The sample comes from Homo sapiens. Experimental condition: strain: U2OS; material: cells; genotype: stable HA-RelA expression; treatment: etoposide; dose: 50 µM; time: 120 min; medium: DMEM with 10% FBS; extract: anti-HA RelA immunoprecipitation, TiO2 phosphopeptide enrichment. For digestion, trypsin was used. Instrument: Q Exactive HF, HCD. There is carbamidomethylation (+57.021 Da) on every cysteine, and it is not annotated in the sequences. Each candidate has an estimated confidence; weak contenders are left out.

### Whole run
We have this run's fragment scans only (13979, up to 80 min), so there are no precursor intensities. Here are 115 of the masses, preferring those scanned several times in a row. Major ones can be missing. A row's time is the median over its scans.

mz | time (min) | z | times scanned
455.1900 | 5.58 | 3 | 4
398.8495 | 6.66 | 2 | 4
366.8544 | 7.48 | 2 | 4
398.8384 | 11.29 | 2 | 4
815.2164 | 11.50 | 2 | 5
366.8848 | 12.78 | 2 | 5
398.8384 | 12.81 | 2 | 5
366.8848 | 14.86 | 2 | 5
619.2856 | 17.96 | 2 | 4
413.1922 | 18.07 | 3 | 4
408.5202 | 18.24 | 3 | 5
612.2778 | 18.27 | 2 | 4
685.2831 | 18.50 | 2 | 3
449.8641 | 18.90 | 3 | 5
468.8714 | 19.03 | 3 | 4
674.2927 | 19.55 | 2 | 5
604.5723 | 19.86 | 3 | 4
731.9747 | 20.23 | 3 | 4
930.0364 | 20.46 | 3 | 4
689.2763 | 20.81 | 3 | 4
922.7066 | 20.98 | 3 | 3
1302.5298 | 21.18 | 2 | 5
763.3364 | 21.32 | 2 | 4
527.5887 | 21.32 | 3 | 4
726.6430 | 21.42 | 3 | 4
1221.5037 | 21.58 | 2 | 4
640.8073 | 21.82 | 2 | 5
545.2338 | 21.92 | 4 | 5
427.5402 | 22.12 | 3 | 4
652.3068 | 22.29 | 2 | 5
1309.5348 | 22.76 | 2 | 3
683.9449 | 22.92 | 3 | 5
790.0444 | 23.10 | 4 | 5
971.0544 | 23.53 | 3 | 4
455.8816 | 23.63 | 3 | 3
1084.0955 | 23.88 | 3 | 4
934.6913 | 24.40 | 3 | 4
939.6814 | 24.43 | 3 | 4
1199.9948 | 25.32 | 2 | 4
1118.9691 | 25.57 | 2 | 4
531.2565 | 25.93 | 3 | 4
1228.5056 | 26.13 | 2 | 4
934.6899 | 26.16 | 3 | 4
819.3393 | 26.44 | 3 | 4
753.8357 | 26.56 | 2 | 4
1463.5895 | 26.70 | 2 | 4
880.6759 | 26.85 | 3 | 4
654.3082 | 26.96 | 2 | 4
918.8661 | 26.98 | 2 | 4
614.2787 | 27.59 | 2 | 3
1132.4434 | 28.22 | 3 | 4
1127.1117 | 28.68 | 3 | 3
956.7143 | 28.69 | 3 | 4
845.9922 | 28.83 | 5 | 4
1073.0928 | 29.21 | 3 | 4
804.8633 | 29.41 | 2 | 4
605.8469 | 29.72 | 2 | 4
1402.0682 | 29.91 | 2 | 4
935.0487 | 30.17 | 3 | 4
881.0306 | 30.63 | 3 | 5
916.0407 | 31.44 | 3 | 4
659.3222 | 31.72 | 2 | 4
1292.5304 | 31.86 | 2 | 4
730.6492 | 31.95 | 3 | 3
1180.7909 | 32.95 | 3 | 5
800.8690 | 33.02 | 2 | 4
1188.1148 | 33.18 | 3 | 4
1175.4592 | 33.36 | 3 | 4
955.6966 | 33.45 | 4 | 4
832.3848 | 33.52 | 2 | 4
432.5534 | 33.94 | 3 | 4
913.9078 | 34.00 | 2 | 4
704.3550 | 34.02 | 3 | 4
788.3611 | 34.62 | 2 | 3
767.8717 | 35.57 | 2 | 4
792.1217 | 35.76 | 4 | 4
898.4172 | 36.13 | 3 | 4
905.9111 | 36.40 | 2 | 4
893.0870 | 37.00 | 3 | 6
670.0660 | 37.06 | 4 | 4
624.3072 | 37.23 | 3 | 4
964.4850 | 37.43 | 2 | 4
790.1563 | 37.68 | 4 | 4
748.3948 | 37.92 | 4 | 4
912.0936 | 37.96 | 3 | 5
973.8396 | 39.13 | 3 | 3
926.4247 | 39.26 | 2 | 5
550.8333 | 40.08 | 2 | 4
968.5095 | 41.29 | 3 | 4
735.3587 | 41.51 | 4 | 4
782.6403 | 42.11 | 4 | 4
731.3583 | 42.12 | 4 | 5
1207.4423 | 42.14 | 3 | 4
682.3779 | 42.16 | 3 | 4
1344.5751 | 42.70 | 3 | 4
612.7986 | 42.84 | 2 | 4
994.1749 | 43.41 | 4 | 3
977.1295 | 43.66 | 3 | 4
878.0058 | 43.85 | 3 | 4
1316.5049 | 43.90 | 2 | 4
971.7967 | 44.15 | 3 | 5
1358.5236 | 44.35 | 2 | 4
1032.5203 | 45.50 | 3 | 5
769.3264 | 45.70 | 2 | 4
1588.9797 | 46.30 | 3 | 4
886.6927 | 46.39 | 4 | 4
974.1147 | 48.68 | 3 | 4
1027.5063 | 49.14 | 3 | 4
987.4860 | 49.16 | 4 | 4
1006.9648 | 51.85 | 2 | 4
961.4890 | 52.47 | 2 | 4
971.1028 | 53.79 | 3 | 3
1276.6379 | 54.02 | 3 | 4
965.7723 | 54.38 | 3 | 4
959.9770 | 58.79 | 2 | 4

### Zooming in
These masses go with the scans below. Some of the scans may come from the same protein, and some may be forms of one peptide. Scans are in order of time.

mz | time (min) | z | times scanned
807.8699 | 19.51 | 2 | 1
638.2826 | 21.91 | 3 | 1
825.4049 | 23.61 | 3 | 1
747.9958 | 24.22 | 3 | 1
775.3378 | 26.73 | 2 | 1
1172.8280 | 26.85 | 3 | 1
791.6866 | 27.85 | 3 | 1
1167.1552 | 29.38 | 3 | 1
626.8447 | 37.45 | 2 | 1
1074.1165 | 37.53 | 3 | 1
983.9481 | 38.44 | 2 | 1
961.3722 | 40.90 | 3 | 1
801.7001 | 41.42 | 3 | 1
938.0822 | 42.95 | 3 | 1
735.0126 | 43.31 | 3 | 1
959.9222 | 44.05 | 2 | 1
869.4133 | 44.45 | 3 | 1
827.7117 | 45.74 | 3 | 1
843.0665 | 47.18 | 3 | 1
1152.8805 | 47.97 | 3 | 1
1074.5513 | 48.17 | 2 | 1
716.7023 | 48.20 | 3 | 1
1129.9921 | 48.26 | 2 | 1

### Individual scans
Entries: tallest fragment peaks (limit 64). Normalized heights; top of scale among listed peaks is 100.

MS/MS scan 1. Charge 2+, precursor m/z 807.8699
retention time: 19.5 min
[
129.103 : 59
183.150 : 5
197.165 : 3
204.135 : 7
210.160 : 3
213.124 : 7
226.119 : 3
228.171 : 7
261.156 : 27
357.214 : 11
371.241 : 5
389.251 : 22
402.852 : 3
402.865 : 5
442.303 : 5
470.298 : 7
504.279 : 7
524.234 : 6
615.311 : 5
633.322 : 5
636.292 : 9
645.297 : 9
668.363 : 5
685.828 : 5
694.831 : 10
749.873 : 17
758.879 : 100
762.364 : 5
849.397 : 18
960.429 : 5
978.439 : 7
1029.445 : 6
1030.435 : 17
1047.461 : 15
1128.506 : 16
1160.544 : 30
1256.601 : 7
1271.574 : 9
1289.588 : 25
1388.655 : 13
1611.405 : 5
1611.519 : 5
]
Labelled peaks:
y(2)	204.135
y(3)	261.156
y(4)	389.251
y(5)	504.279
y(6)	633.322
y(7)	762.364
y(8)	849.397
y(9)	978.439
b(2)	228.171
b(3)	357.214
b(4)	470.298
y(1)-H2O	129.103
y(4)-H2O	371.241
y(6)-H2O	615.311
y(9)-H2O	960.429
y(10)-H3PO4	1047.461
y(10)-H3PO4²⁺	524.234
y(11)-H3PO4	1160.544
y(12)-H3PO4	1289.588
y(12)-H3PO4²⁺	645.297
y(13)-H3PO4	1388.655
y(13)-H3PO4²⁺	694.831
b(2)-H2O	210.160
b(6)-H3PO4	668.363
b(10)-H3PO4	1128.506
b(11)-H3PO4	1256.601
b(13)-H3PO4²⁺	685.828
a(4)	442.303
precursor-H3PO4²⁺	758.879
ID: KVELS(ph)ESEEDKGGK [secure]
Source protein: Serine/arginine repetitive matrix protein 1 (SRRM1, Q8IYB3)

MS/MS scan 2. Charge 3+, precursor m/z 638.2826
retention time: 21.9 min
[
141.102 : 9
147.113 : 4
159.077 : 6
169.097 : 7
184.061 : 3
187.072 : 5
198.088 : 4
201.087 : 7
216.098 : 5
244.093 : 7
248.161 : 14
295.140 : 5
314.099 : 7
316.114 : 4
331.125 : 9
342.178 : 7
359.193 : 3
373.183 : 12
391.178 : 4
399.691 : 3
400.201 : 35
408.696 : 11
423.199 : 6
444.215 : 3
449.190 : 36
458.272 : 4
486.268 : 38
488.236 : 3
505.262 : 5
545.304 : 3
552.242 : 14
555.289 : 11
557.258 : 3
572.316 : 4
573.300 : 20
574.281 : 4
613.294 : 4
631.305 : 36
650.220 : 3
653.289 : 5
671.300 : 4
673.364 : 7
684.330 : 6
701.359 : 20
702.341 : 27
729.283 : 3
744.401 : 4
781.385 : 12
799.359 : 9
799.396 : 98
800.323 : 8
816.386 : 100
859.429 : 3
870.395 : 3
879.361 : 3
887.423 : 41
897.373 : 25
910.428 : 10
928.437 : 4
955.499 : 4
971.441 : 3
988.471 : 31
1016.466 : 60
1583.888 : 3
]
Labelled peaks:
y(1)	147.113
y(2)	248.161
y(4)	505.262
y(6)	729.283
y(7)	800.323
y(8)	897.373
y(8)²⁺	449.190
b(3)	373.183
b(4)	486.268
b(5)	573.300
b(6)	701.359
b(7)	816.386
b(7)²⁺	408.696
b(8)	887.423
b(8)²⁺	444.215
b(9)	1016.466
b(10)²⁺	557.258
y(3)-H2O	359.193
y(4)-NH3	488.236
y(5)-H3PO4	574.281
y(6)-H3PO4	631.305
y(7)-H3PO4	702.341
y(8)-H3PO4	799.396
y(8)-H2O	879.361
y(8)-H3PO4²⁺	400.201
y(9)-H3PO4	928.437
b(5)-H2O	555.289
b(6)-NH3	684.330
b(6)-H2O²⁺	342.178
b(7)-NH3	799.359
b(7)-H2O²⁺	399.691
b(8)-NH3	870.395
a(4)	458.272
a(5)	545.304
a(6)	673.364
a(8)	859.429
a(9)	988.471
PA-CO internal	141.102
DA-CO internal	159.077
PA internal	169.097
DA internal	187.072
SQ-H2O internal	198.088
AE internal	201.087
SQ internal	216.098
QD internal	244.093
DAE internal	316.114
SQD internal	331.125
PAGS(ph)QE internal	650.220
ID: RSELSQDAEPAGS(ph)QETK [secure]
Source protein: U3 small nucleolar RNA-associated protein 14 homolog A (UTP14A, Q9BVJ6)

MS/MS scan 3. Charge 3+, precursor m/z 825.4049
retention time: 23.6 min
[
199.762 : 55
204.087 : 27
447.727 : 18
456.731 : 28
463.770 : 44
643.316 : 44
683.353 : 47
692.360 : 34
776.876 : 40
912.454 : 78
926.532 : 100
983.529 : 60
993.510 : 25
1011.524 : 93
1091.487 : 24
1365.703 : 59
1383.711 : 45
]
Labelled peaks:
y(8)	926.532
y(8)²⁺	463.770
b(6)	643.316
b(9)	912.454
b(9)²⁺	456.731
b(10)	1011.524
y(13)-H3PO4	1365.703
y(13)-H3PO4²⁺	683.353
b(9)-H2O²⁺	447.727
b(10)-H2O	993.510
a(10)	983.529
ID: RSSQPSPTAVPASDS(ph)PPTKQEVK [uncertain] / RSSQPSPTAVPAS(ph)DSPPTKQEVK [outside chance]
Source protein: MAP7 domain-containing protein 1 (MAP7D1, Q3KQU3), if the peptide is right

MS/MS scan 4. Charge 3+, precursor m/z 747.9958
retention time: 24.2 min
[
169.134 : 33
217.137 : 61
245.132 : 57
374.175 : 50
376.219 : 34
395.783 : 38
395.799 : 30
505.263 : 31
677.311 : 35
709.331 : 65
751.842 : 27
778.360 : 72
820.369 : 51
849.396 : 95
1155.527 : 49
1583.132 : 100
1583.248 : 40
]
Labelled peaks:
y(4)	376.219
y(5)	505.263
y(7)	677.311
y(8)	778.360
y(9)	849.396
b(2)	245.132
b(3)	374.175
b(17)-H3PO4²⁺	820.369
a(2)	217.137
ID: LMELHGEGSSS(ph)GKATGDETGAK [outside chance] / LMELHGEGSS(ph)SGKATGDETGAK [outside chance] / LMELHGEGS(ph)SSGKATGDETGAK [outside chance]
Source protein: Small ribosomal subunit protein eS1 (RPS3A, P61247)

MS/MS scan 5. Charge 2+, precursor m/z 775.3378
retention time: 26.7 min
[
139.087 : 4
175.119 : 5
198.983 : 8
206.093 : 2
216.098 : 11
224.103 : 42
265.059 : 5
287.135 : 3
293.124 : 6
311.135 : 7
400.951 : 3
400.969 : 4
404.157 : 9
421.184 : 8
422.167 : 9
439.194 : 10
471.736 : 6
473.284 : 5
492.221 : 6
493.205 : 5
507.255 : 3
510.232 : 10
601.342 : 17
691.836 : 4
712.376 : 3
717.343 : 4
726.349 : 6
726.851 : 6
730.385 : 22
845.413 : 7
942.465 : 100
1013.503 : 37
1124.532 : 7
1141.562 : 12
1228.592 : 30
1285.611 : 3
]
Labelled peaks:
y(1)	175.119
y(5)	473.284
y(7)	601.342
y(8)	730.385
y(9)	845.413
y(10)	942.465
y(10)²⁺	471.736
y(11)	1013.503
y(11)²⁺	507.255
y(12)	1141.562
y(13)	1228.592
y(14)	1285.611
y(15)²⁺	691.836
b(2)	265.059
y(8)-H2O	712.376
y(12)-NH3	1124.532
b(3)-H3PO4	224.103
b(4)-H3PO4	311.135
b(5)-H3PO4	439.194
b(6)-H3PO4	510.232
precursor-H3PO4²⁺	726.349
SQ internal	216.098
SQA internal	287.135
precursor-H3PO4²⁺ isotope	726.851
ID: S(ph)PGSQAPDEGAGGALR [secure]
Source protein: Zinc finger protein GLI4 (GLI4, P10075)

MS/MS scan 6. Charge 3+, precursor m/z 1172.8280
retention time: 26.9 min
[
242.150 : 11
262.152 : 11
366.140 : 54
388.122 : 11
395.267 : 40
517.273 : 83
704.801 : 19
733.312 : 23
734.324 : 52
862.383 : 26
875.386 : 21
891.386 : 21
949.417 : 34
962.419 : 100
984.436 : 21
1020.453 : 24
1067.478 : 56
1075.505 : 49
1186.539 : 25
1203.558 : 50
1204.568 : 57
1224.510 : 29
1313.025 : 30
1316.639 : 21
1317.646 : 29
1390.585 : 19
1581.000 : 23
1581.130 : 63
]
Labelled peaks:
y(2)	262.152
y(5)	517.273
y(7)	734.324
y(8)	862.383
y(9)	949.417
y(10)	1020.453
y(12)	1224.510
y(14)²⁺	704.801
y(15)²⁺	733.312
b(2)	242.150
b(10)	984.436
y(14)-H2O	1390.585
b(11)-H3PO4	1067.478
ID: LQGTSSHSADT(ph)PEASLDSGEGPSGM(ox)ASQGCPSASR selected as M+1 [uncertain] / LQGTSSHSADTPEAS(ph)LDSGEGPSGM(ox)ASQGCPSASR selected as M+1 [outside chance] / LQGTSSHSADTPEASLDS(ph)GEGPSGM(ox)ASQGCPSASR selected as M+1 [outside chance]
Source protein: Death domain-associated protein 6 (DAXX, Q9UER7), if the peptide is right

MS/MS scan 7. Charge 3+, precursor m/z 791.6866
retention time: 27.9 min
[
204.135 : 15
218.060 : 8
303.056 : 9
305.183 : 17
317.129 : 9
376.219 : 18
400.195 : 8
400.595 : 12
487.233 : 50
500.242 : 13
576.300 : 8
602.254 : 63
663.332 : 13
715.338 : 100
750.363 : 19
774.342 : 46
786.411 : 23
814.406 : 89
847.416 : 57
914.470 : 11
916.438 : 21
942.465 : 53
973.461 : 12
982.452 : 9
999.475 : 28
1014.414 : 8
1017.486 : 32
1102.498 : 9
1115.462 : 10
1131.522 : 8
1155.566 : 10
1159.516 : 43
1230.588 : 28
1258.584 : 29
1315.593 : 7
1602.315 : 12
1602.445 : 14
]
Labelled peaks:
y(2)	204.135
y(3)	305.183
y(4)	376.219
y(6)	576.300
y(7)	663.332
y(8)	750.363
y(9)	847.416
y(10)	1014.414
y(11)	1115.462
b(3)	400.195
b(5)	602.254
b(6)	715.338
b(7)	814.406
b(8)	942.465
b(9)	1102.498
b(10)	1159.516
b(11)	1258.584
y(10)-H3PO4	916.438
y(11)-H3PO4	1017.486
a(7)	786.411
a(8)	914.470
a(10)	1131.522
a(11)	1230.588
CG internal	218.060
CGV internal	317.129
ID: RQDSDLVQCGVTS(ph)PSSAEATGK [secure]
Source protein: Chromobox protein homolog 8 (CBX8, Q9HC52)

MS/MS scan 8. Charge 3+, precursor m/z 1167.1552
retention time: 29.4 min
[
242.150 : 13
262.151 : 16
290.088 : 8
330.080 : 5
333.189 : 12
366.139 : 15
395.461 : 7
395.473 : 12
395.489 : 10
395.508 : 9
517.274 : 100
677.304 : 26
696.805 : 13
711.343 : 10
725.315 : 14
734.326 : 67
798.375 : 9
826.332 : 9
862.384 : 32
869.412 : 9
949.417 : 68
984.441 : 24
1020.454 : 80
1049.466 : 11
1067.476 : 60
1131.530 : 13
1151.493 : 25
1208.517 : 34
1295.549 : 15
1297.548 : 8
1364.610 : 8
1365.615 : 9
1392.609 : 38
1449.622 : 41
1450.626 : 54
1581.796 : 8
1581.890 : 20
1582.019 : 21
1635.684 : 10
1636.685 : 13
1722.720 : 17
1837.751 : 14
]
Labelled peaks:
y(2)	262.151
y(3)	333.189
y(5)	517.274
y(6)	677.304
y(7)	734.326
y(8)	862.384
y(9)	949.417
y(10)	1020.454
y(11)	1151.493
y(12)	1208.517
y(13)	1295.549
y(14)	1392.609
y(14)²⁺	696.805
y(15)	1449.622
y(15)²⁺	725.315
y(17)	1635.684
y(18)	1722.720
y(19)	1837.751
b(2)	242.150
b(7)	711.343
b(8)	798.375
b(9)	869.412
b(10)	984.441
b(11)-H3PO4	1067.476
b(14)-H3PO4	1364.610
b(14)-H3PO4 isotope	1365.615
y(15) isotope	1450.626
y(17) isotope	1636.685
ID: LQGTSSHSADT(ph)PEASLDSGEGPSGMASQGCPSASR [probable]
Source protein: Death domain-associated protein 6 (DAXX, Q9UER7)

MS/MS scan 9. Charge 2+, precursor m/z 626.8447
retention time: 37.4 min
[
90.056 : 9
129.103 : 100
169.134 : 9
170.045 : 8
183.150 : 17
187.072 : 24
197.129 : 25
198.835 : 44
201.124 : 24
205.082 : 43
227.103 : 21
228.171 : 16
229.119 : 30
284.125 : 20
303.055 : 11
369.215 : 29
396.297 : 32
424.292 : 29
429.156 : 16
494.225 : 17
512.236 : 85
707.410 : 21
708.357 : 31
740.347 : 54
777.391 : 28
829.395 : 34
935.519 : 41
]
Labelled peaks:
y(1)	90.056
y(2)	205.082
y(8)	829.395
b(2)	228.171
b(4)	424.292
b(7)	707.410
b(9)	935.519
y(2)-H2O	187.072
a(4)	396.297
PEG internal	284.125
PEGLD internal	512.236
ID: KVPVPEGLDLDA [secure]
Source protein: Isoform 2 of AP-3 complex subunit delta-1 (AP3D1, O14617-2) (or a close relative)

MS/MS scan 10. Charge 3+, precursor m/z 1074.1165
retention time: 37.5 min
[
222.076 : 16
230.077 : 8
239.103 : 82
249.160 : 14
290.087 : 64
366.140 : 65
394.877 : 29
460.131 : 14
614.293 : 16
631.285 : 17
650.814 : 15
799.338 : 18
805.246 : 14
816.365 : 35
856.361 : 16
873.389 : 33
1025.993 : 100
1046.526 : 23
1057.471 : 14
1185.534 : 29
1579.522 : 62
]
Labelled peaks:
y(2)	239.103
b(6)	631.285
b(9)	816.365
b(10)	873.389
b(12)	1057.471
b(13)	1185.534
b(9)-NH3	799.338
b(10)-NH3	856.361
DNDD internal	460.131
ID: FPSGNQGGAGPSQGSGGGTGGSVYTEDNDDDLYG [uncertain]
Source protein: Transitional endoplasmic reticulum ATPase (VCP, P55072), if the peptide is right

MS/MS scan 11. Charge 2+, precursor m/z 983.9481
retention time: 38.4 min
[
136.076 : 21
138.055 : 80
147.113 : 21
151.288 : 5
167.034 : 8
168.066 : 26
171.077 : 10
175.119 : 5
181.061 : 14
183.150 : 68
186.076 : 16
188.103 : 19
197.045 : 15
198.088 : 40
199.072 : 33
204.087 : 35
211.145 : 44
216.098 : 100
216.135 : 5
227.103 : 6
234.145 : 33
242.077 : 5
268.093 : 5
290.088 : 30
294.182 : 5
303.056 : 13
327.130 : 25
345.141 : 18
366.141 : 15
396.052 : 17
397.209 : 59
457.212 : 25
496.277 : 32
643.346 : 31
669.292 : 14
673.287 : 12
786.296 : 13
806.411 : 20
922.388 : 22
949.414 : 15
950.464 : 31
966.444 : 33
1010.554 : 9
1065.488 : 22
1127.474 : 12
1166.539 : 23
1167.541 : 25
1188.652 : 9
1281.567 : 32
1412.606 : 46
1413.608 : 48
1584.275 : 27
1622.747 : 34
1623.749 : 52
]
Labelled peaks: none
ID: no peptide assigned

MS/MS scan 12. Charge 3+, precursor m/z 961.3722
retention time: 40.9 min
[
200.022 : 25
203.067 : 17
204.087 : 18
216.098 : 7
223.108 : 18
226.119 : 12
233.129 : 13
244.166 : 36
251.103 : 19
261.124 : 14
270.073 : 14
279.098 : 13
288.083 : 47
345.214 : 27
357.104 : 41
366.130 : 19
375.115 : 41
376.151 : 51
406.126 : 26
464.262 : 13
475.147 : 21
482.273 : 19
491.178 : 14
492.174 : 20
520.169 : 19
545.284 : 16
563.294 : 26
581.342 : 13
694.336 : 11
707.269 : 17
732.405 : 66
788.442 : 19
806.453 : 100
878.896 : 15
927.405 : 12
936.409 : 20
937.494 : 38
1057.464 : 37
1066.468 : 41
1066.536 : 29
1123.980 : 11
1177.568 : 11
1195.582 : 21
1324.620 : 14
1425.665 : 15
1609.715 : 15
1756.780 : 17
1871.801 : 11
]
Labelled peaks:
y(2)	244.166
y(3)	345.214
y(4)	482.273
y(5)	581.342
y(7)	806.453
y(8)	937.494
y(9)	1066.536
y(10)	1195.582
y(11)	1324.620
y(12)	1425.665
b(3)	288.083
b(4)	375.115
y(4)-H2O	464.262
y(4)-NH3²⁺	233.129
y(7)-H2O	788.442
y(10)-H2O	1177.568
y(14)-H3PO4	1609.715
y(15)-H3PO4	1756.780
y(15)-H3PO4²⁺	878.896
y(16)-H3PO4	1871.801
y(16)-H3PO4²⁺	936.409
y(18)-H3PO4²⁺	1066.468
y(19)-H3PO4²⁺	1123.980
b(3)-H2O	270.073
b(4)-H2O	357.104
b(5)-H2O	520.169
DS internal	203.067
SY-CO internal	223.108
PQ internal	226.119
SY internal	251.103
PY internal	261.124
YD internal	279.098
DSY internal	366.130
YDP internal	376.151
DPYD internal	491.178
PQVHT internal	563.294
ID: DGDSYDPYDFS(ph)DTEEEMPQVHTPK [probable]
Source protein: DNA replication licensing factor MCM3 (MCM3, P25205)

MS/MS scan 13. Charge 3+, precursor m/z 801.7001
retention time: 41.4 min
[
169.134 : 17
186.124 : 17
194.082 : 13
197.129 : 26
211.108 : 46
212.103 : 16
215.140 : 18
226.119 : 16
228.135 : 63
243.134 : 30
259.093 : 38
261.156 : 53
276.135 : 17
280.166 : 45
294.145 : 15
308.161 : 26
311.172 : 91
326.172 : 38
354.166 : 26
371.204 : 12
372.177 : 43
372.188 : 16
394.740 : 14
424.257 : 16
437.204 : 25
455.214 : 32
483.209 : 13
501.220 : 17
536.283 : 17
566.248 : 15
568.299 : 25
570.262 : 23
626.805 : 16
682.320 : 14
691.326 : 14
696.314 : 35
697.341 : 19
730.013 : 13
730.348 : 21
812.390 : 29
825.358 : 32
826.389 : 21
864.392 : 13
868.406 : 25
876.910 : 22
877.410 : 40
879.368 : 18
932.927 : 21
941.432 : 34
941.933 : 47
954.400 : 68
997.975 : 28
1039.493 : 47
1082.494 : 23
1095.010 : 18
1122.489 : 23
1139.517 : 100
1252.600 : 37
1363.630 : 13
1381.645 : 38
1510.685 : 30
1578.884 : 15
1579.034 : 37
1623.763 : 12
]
Labelled peaks:
y(2)	261.156
y(4)	536.283
y(5)	696.314
y(6)	825.358
y(7)	954.400
y(8)	1082.494
y(9)	1139.517
y(9)²⁺	570.262
y(10)	1252.600
y(10)²⁺	626.805
y(11)	1381.645
y(11)²⁺	691.326
y(12)	1510.685
y(13)	1623.763
y(13)²⁺	812.390
y(14)²⁺	876.910
y(15)²⁺	941.432
y(16)²⁺	997.975
b(2)	228.135
y(3)-H2O	371.204
y(3)-NH3	372.188
y(9)-NH3	1122.489
y(11)-H2O	1363.630
y(11)-H2O²⁺	682.320
y(15)-NH3²⁺	932.927
y(17)-H3PO4²⁺	1039.493
b(2)-NH3	211.108
b(3)-H3PO4	311.172
b(4)-H3PO4	424.257
GK internal	186.124
LE-CO internal	215.140
LE internal	243.134
EE internal	259.093
FQ internal	276.135
LEE-H2O internal	354.166
LEE internal	372.177
EELE internal	501.220
y(14)²⁺ isotope	877.410
y(15)²⁺ isotope	941.933
ID: VQT(ph)LEELEELGKEECFQNK [secure]
Source protein: U3 small nucleolar RNA-associated protein 14 homolog A (UTP14A, Q9BVJ6)

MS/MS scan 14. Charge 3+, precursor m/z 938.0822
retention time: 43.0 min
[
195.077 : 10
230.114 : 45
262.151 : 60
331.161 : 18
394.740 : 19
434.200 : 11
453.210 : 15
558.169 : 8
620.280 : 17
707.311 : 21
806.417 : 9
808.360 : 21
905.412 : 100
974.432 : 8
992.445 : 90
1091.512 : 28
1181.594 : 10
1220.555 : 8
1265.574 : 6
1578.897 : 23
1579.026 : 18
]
Labelled peaks:
y(2)	262.151
y(4)	434.200
y(5)	620.280
y(6)	707.311
y(7)	808.360
y(8)	905.412
y(8)²⁺	453.210
y(9)	992.445
y(10)	1091.512
y(11)	1220.555
b(2)	230.114
b(3)	331.161
b(7)	806.417
b(10)	1181.594
y(9)-H2O	974.432
ID: TQTPQLHFLDT(ph)DDEVSPTSWGDSR [secure]
Source protein: Telomerase-binding protein EST1A (SMG6, Q86US8)

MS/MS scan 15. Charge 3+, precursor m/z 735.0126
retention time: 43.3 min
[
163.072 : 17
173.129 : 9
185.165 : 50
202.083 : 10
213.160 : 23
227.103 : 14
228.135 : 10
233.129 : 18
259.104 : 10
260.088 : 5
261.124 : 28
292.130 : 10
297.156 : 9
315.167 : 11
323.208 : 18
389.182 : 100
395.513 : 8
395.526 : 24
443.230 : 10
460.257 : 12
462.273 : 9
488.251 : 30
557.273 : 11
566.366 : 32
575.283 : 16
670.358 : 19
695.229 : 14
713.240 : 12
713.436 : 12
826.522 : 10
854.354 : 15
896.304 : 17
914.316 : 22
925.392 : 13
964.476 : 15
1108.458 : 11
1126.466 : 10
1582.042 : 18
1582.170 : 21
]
Labelled peaks: none
ID: unidentified

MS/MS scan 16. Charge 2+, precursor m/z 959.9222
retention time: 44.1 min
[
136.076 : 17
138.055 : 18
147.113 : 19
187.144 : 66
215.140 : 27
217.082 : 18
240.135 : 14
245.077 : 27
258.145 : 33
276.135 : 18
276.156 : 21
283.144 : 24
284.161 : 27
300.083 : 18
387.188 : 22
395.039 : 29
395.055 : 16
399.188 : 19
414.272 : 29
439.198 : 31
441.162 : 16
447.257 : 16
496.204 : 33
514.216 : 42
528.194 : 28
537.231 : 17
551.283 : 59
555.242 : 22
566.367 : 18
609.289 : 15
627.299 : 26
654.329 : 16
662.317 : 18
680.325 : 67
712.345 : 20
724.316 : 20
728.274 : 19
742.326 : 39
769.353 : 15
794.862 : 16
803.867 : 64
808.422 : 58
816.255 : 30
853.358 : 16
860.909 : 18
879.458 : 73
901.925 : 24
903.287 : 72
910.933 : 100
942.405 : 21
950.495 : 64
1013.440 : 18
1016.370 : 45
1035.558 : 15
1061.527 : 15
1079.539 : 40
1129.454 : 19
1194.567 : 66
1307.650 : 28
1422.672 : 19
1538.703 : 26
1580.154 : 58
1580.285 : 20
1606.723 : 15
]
Labelled peaks:
y(1)	147.113
y(2)	276.156
y(4)	551.283
y(5)	680.325
y(6)	808.422
y(7)	879.458
y(8)	950.495
y(9)	1079.539
y(10)	1194.567
y(11)	1307.650
y(11)²⁺	654.329
y(12)	1422.672
y(13)²⁺	769.353
b(2)	215.140
y(2)-H2O	258.145
y(3)-NH3	387.188
y(5)-H2O	662.317
y(9)-H2O	1061.527
y(14)-H3PO4	1606.723
y(14)-H3PO4²⁺	803.867
b(3)-H3PO4	284.161
b(4)-H3PO4	399.188
b(5)-H3PO4	514.216
b(6)-H3PO4	627.299
b(7)-H3PO4	742.326
b(9)-H3PO4	942.405
b(10)-H3PO4	1013.440
a(2)	187.144
precursor-H3PO4²⁺	910.933
DE-CO internal	217.082
DE internal	245.077
FQ internal	276.135
ID: TLS(ph)DDLDEAAKEFQEK [secure]
Source protein: RNA cytidine acetyltransferase (NAT10, Q9H0A0)

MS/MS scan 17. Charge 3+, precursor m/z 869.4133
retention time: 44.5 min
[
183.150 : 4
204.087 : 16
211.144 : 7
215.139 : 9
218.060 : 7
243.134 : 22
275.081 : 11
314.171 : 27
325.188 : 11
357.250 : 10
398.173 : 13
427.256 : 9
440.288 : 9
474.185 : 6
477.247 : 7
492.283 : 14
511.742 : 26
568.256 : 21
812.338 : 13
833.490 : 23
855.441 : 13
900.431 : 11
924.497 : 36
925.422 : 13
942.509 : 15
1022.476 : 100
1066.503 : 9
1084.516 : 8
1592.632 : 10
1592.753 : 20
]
Labelled peaks:
y(3)	357.250
y(6)	812.338
y(7)	925.422
y(8)	1022.476
y(8)²⁺	511.742
b(2)	243.134
b(3)	314.171
b(4)	427.256
b(8)	900.431
b(10)	1084.516
y(4)-H3PO4	440.288
y(8)-H3PO4	924.497
b(10)-H2O	1066.503
a(2)	215.139
LP-CO internal	183.150
LP internal	211.144
GC internal	218.060
NC internal	275.081
PLN internal	325.188
ETQD internal	474.185
ID: LEAIETQDPSLGCGLPLNCT(ph)PIK [probable]
Source protein: Histone chaperone ASF1B (ASF1B, Q9NVP2)

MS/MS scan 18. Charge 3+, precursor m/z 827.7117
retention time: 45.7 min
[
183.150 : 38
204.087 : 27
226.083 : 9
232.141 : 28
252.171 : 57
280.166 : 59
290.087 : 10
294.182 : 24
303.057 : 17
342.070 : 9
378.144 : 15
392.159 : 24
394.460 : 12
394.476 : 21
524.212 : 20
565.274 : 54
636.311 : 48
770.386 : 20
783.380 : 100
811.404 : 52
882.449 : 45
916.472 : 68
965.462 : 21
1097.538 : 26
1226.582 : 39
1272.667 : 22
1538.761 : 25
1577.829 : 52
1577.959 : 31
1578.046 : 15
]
Labelled peaks:
y(2)	232.141
y(5)	565.274
y(6)	636.311
y(7)	783.380
y(8)	882.449
y(11)	1097.538
y(12)	1226.582
y(15)	1538.761
y(18)²⁺	965.462
b(3)	342.070
y(16)-H3PO4²⁺	811.404
y(18)-H3PO4²⁺	916.472
S(ph)PI internal	378.144
PLT(ph) internal	392.159
ID: SSS(ph)PIPLT(ph)PSKEGSAVFAGFEGR [uncertain] / SS(ph)SPIPLT(ph)PSKEGSAVFAGFEGR [outside chance] / S(ph)SSPIPLT(ph)PSKEGSAVFAGFEGR [outside chance]
Source protein: MSL complex subunit 3 (MSL3, Q8N5Y2)

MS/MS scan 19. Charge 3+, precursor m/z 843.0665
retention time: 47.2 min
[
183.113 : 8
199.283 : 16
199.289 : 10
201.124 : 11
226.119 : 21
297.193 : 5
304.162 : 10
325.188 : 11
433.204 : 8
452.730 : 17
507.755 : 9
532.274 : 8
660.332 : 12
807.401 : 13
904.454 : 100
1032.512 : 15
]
Labelled peaks:
y(2)	304.162
y(3)	433.204
y(4)	532.274
y(5)	660.332
y(6)	807.401
y(7)	904.454
y(7)²⁺	452.730
y(8)	1032.512
y(8)-H2O²⁺	507.755
a(2)	201.124
PQ internal	226.119
VPQ internal	325.188
ID: EVPQVSYLDS(ph)PSLQPFQVEER [uncertain] / EVPQVS(ph)YLDSPSLQPFQVEER [outside chance] / EVPQVSYLDSPS(ph)LQPFQVEER [outside chance]
Source protein: Zinc finger protein 496 (ZNF496, Q96IT1)

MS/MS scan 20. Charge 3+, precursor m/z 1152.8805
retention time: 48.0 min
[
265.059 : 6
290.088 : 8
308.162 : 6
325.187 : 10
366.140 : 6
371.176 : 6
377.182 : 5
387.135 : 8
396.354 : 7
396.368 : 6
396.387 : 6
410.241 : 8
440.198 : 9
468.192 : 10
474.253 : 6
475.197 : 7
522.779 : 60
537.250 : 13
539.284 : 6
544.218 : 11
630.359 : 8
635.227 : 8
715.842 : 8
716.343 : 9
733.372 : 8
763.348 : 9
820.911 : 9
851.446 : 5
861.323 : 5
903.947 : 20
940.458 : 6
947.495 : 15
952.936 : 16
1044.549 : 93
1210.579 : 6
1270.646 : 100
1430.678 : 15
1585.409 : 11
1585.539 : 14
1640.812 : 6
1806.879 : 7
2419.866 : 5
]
Labelled peaks:
y(6)	630.359
y(9)	947.495
y(9)²⁺	474.253
y(10)	1044.549
y(10)²⁺	522.779
y(12)	1270.646
y(13)	1430.678
y(13)²⁺	715.842
y(15)	1640.812
y(15)²⁺	820.911
y(17)²⁺	952.936
b(5)	410.241
b(9)	940.458
y(17)-H3PO4	1806.879
y(17)-H3PO4²⁺	903.947
PS(ph) internal	265.059
PLC internal	371.176
CPE internal	387.135
PS(ph)PL internal	475.197
PLAQE internal	539.284
PS(ph)PLC internal	635.227
y(13)²⁺ isotope	716.343
ID: GAPLAQELCSESIPVPS(ph)PLCPEPPGYTGPVTR [probable]
Source protein: Kinesin-like protein KIF18B (KIF18B, Q86Y91)

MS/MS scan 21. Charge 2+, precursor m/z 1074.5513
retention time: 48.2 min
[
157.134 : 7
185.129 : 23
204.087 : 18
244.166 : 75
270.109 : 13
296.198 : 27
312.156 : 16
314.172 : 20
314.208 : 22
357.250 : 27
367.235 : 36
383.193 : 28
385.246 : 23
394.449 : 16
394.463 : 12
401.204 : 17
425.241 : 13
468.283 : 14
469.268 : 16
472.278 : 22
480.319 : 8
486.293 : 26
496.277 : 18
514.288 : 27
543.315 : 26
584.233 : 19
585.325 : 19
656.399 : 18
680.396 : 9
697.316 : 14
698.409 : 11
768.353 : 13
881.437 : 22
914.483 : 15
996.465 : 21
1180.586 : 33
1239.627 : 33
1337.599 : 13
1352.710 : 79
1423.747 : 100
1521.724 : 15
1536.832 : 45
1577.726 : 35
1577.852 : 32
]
Labelled peaks:
y(2)	244.166
y(3)	357.250
y(4)	472.278
y(5)	543.315
y(6)	656.399
y(8)	914.483
y(11)	1337.599
y(13)	1521.724
b(2)	185.129
b(3)	314.172
b(4)	401.204
b(5)	514.288
b(7)	698.409
y(11)-H3PO4	1239.627
y(12)-H3PO4	1352.710
y(13)-H3PO4	1423.747
y(14)-H3PO4	1536.832
b(4)-H2O	383.193
b(5)-H2O	496.277
b(7)-H2O	680.396
a(2)	157.134
a(5)	486.293
SLL-H2O internal	296.198
SLL internal	314.208
SLLA internal	385.246
ID: LAESLLALS(ph)QQEELADLPK [secure]
Source protein: U3 small nucleolar RNA-associated protein 14 homolog A (UTP14A, Q9BVJ6)

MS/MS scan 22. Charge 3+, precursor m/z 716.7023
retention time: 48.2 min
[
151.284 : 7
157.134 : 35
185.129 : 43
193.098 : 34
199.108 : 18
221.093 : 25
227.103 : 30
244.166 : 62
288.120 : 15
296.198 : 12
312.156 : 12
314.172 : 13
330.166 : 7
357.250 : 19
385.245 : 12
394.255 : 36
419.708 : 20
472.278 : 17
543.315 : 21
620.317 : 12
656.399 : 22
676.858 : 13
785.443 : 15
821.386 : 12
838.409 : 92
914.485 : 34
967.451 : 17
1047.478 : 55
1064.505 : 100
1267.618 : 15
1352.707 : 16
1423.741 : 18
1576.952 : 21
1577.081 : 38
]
Same neutral mass as scan 21, in a different charge state and at about the same time. The peaks in common include that scan's b(2), b(3), y(2), y(3), y(4), y(5), y(6) and y(8).
Labelled peaks:
y(2)	244.166
y(3)	357.250
y(4)	472.278
y(5)	543.315
y(6)	656.399
y(7)	785.443
y(8)	914.485
b(2)	185.129
b(3)	314.172
y(11)-H3PO4²⁺	620.317
y(12)-H3PO4	1352.707
y(12)-H3PO4²⁺	676.858
y(13)-H3PO4	1423.741
a(2)	157.134
AES internal	288.120
ESL-H2O internal	312.156
ESL internal	330.166
SLLA internal	385.245
ID: LAESLLALS(ph)QQEELADLPK [secure]
Source protein: U3 small nucleolar RNA-associated protein 14 homolog A (UTP14A, Q9BVJ6)

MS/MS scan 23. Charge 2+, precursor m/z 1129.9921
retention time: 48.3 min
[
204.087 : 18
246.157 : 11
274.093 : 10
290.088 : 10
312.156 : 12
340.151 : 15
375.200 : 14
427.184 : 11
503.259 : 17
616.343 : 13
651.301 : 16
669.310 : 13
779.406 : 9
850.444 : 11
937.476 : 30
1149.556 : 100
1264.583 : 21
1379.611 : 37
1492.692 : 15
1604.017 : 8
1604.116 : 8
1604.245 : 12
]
Labelled peaks:
y(2)	246.157
y(3)	375.200
y(4)	503.259
y(5)	616.343
y(6)	779.406
y(7)	850.444
y(8)	937.476
y(10)	1149.556
y(11)	1264.583
y(12)	1379.611
y(13)	1492.692
b(3)-H2O	340.151
b(6)-H3PO4	669.310
ID: ELDLS(ph)ELDDPDSAYLQEAR [secure]
Source protein: Death domain-associated protein 6 (DAXX, Q9UER7)

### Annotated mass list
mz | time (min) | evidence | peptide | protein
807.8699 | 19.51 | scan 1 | KVELS(ph)ESEEDKGGK | SRRM1
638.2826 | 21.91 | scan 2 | RSELSQDAEPAGS(ph)QETK | UTP14A
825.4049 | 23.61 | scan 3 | RSSQPSPTAVPASDS(ph)PPTKQEVK (only a guess) | MAP7D1, if the peptide is right
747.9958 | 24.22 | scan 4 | LMELHGEGSSS(ph)GKATGDETGAK (site uncertain) | RPS3A
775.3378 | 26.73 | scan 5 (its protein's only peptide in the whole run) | S(ph)PGSQAPDEGAGGALR | GLI4 (rests on one peptide)
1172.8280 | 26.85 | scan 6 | LQGTSSHSADT(ph)PEASLDSGEGPSGM(ox)ASQGCPSASR selected as M+1 (uncertain) | DAXX, if the peptide is right
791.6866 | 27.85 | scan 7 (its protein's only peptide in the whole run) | RQDSDLVQCGVTS(ph)PSSAEATGK | CBX8 (rests on one peptide)
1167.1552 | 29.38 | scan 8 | LQGTSSHSADT(ph)PEASLDSGEGPSGMASQGCPSASR | DAXX
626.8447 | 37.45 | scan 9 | KVPVPEGLDLDA | AP3D1 (or a close relative)
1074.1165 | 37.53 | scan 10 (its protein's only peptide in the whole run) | FPSGNQGGAGPSQGSGGGTGGSVYTEDNDDDLYG (uncertain) | VCP, if the peptide is right (rests on one peptide)
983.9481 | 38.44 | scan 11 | unknown | -
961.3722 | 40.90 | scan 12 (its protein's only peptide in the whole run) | DGDSYDPYDFS(ph)DTEEEMPQVHTPK | MCM3 (rests on one peptide)
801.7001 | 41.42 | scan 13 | VQT(ph)LEELEELGKEECFQNK | UTP14A
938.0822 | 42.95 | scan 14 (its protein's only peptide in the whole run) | TQTPQLHFLDT(ph)DDEVSPTSWGDSR | SMG6 (rests on one peptide)
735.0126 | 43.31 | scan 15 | unknown | -
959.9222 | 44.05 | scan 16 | TLS(ph)DDLDEAAKEFQEK | NAT10
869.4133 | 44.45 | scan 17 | LEAIETQDPSLGCGLPLNCT(ph)PIK | ASF1B
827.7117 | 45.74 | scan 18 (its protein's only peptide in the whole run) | SSS(ph)PIPLT(ph)PSKEGSAVFAGFEGR (site uncertain) | MSL3 (rests on one peptide)
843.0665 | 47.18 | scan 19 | EVPQVSYLDS(ph)PSLQPFQVEER (site uncertain) | ZNF496
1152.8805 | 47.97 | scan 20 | GAPLAQELCSESIPVPS(ph)PLCPEPPGYTGPVTR | KIF18B
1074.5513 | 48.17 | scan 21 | LAESLLALS(ph)QQEELADLPK | UTP14A
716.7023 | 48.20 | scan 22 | LAESLLALS(ph)QQEELADLPK | UTP14A
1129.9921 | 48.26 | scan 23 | ELDLS(ph)ELDDPDSAYLQEAR | DAXX

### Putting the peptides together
- Scans 2, 13, 21 and 22: 3 peptides of U3 small nucleolar RNA-associated protein 14 homolog A (UTP14A, Q9BVJ6). These scans cover residues 6-24, 433-449 and 508-526 of its 771 residues.
- Scans 8 and 23: 2 peptides of Death domain-associated protein 6 (DAXX, Q9UER7). These scans cover residues 209-227 and 398-432 of its 740 residues. Scan 6 may belong here too.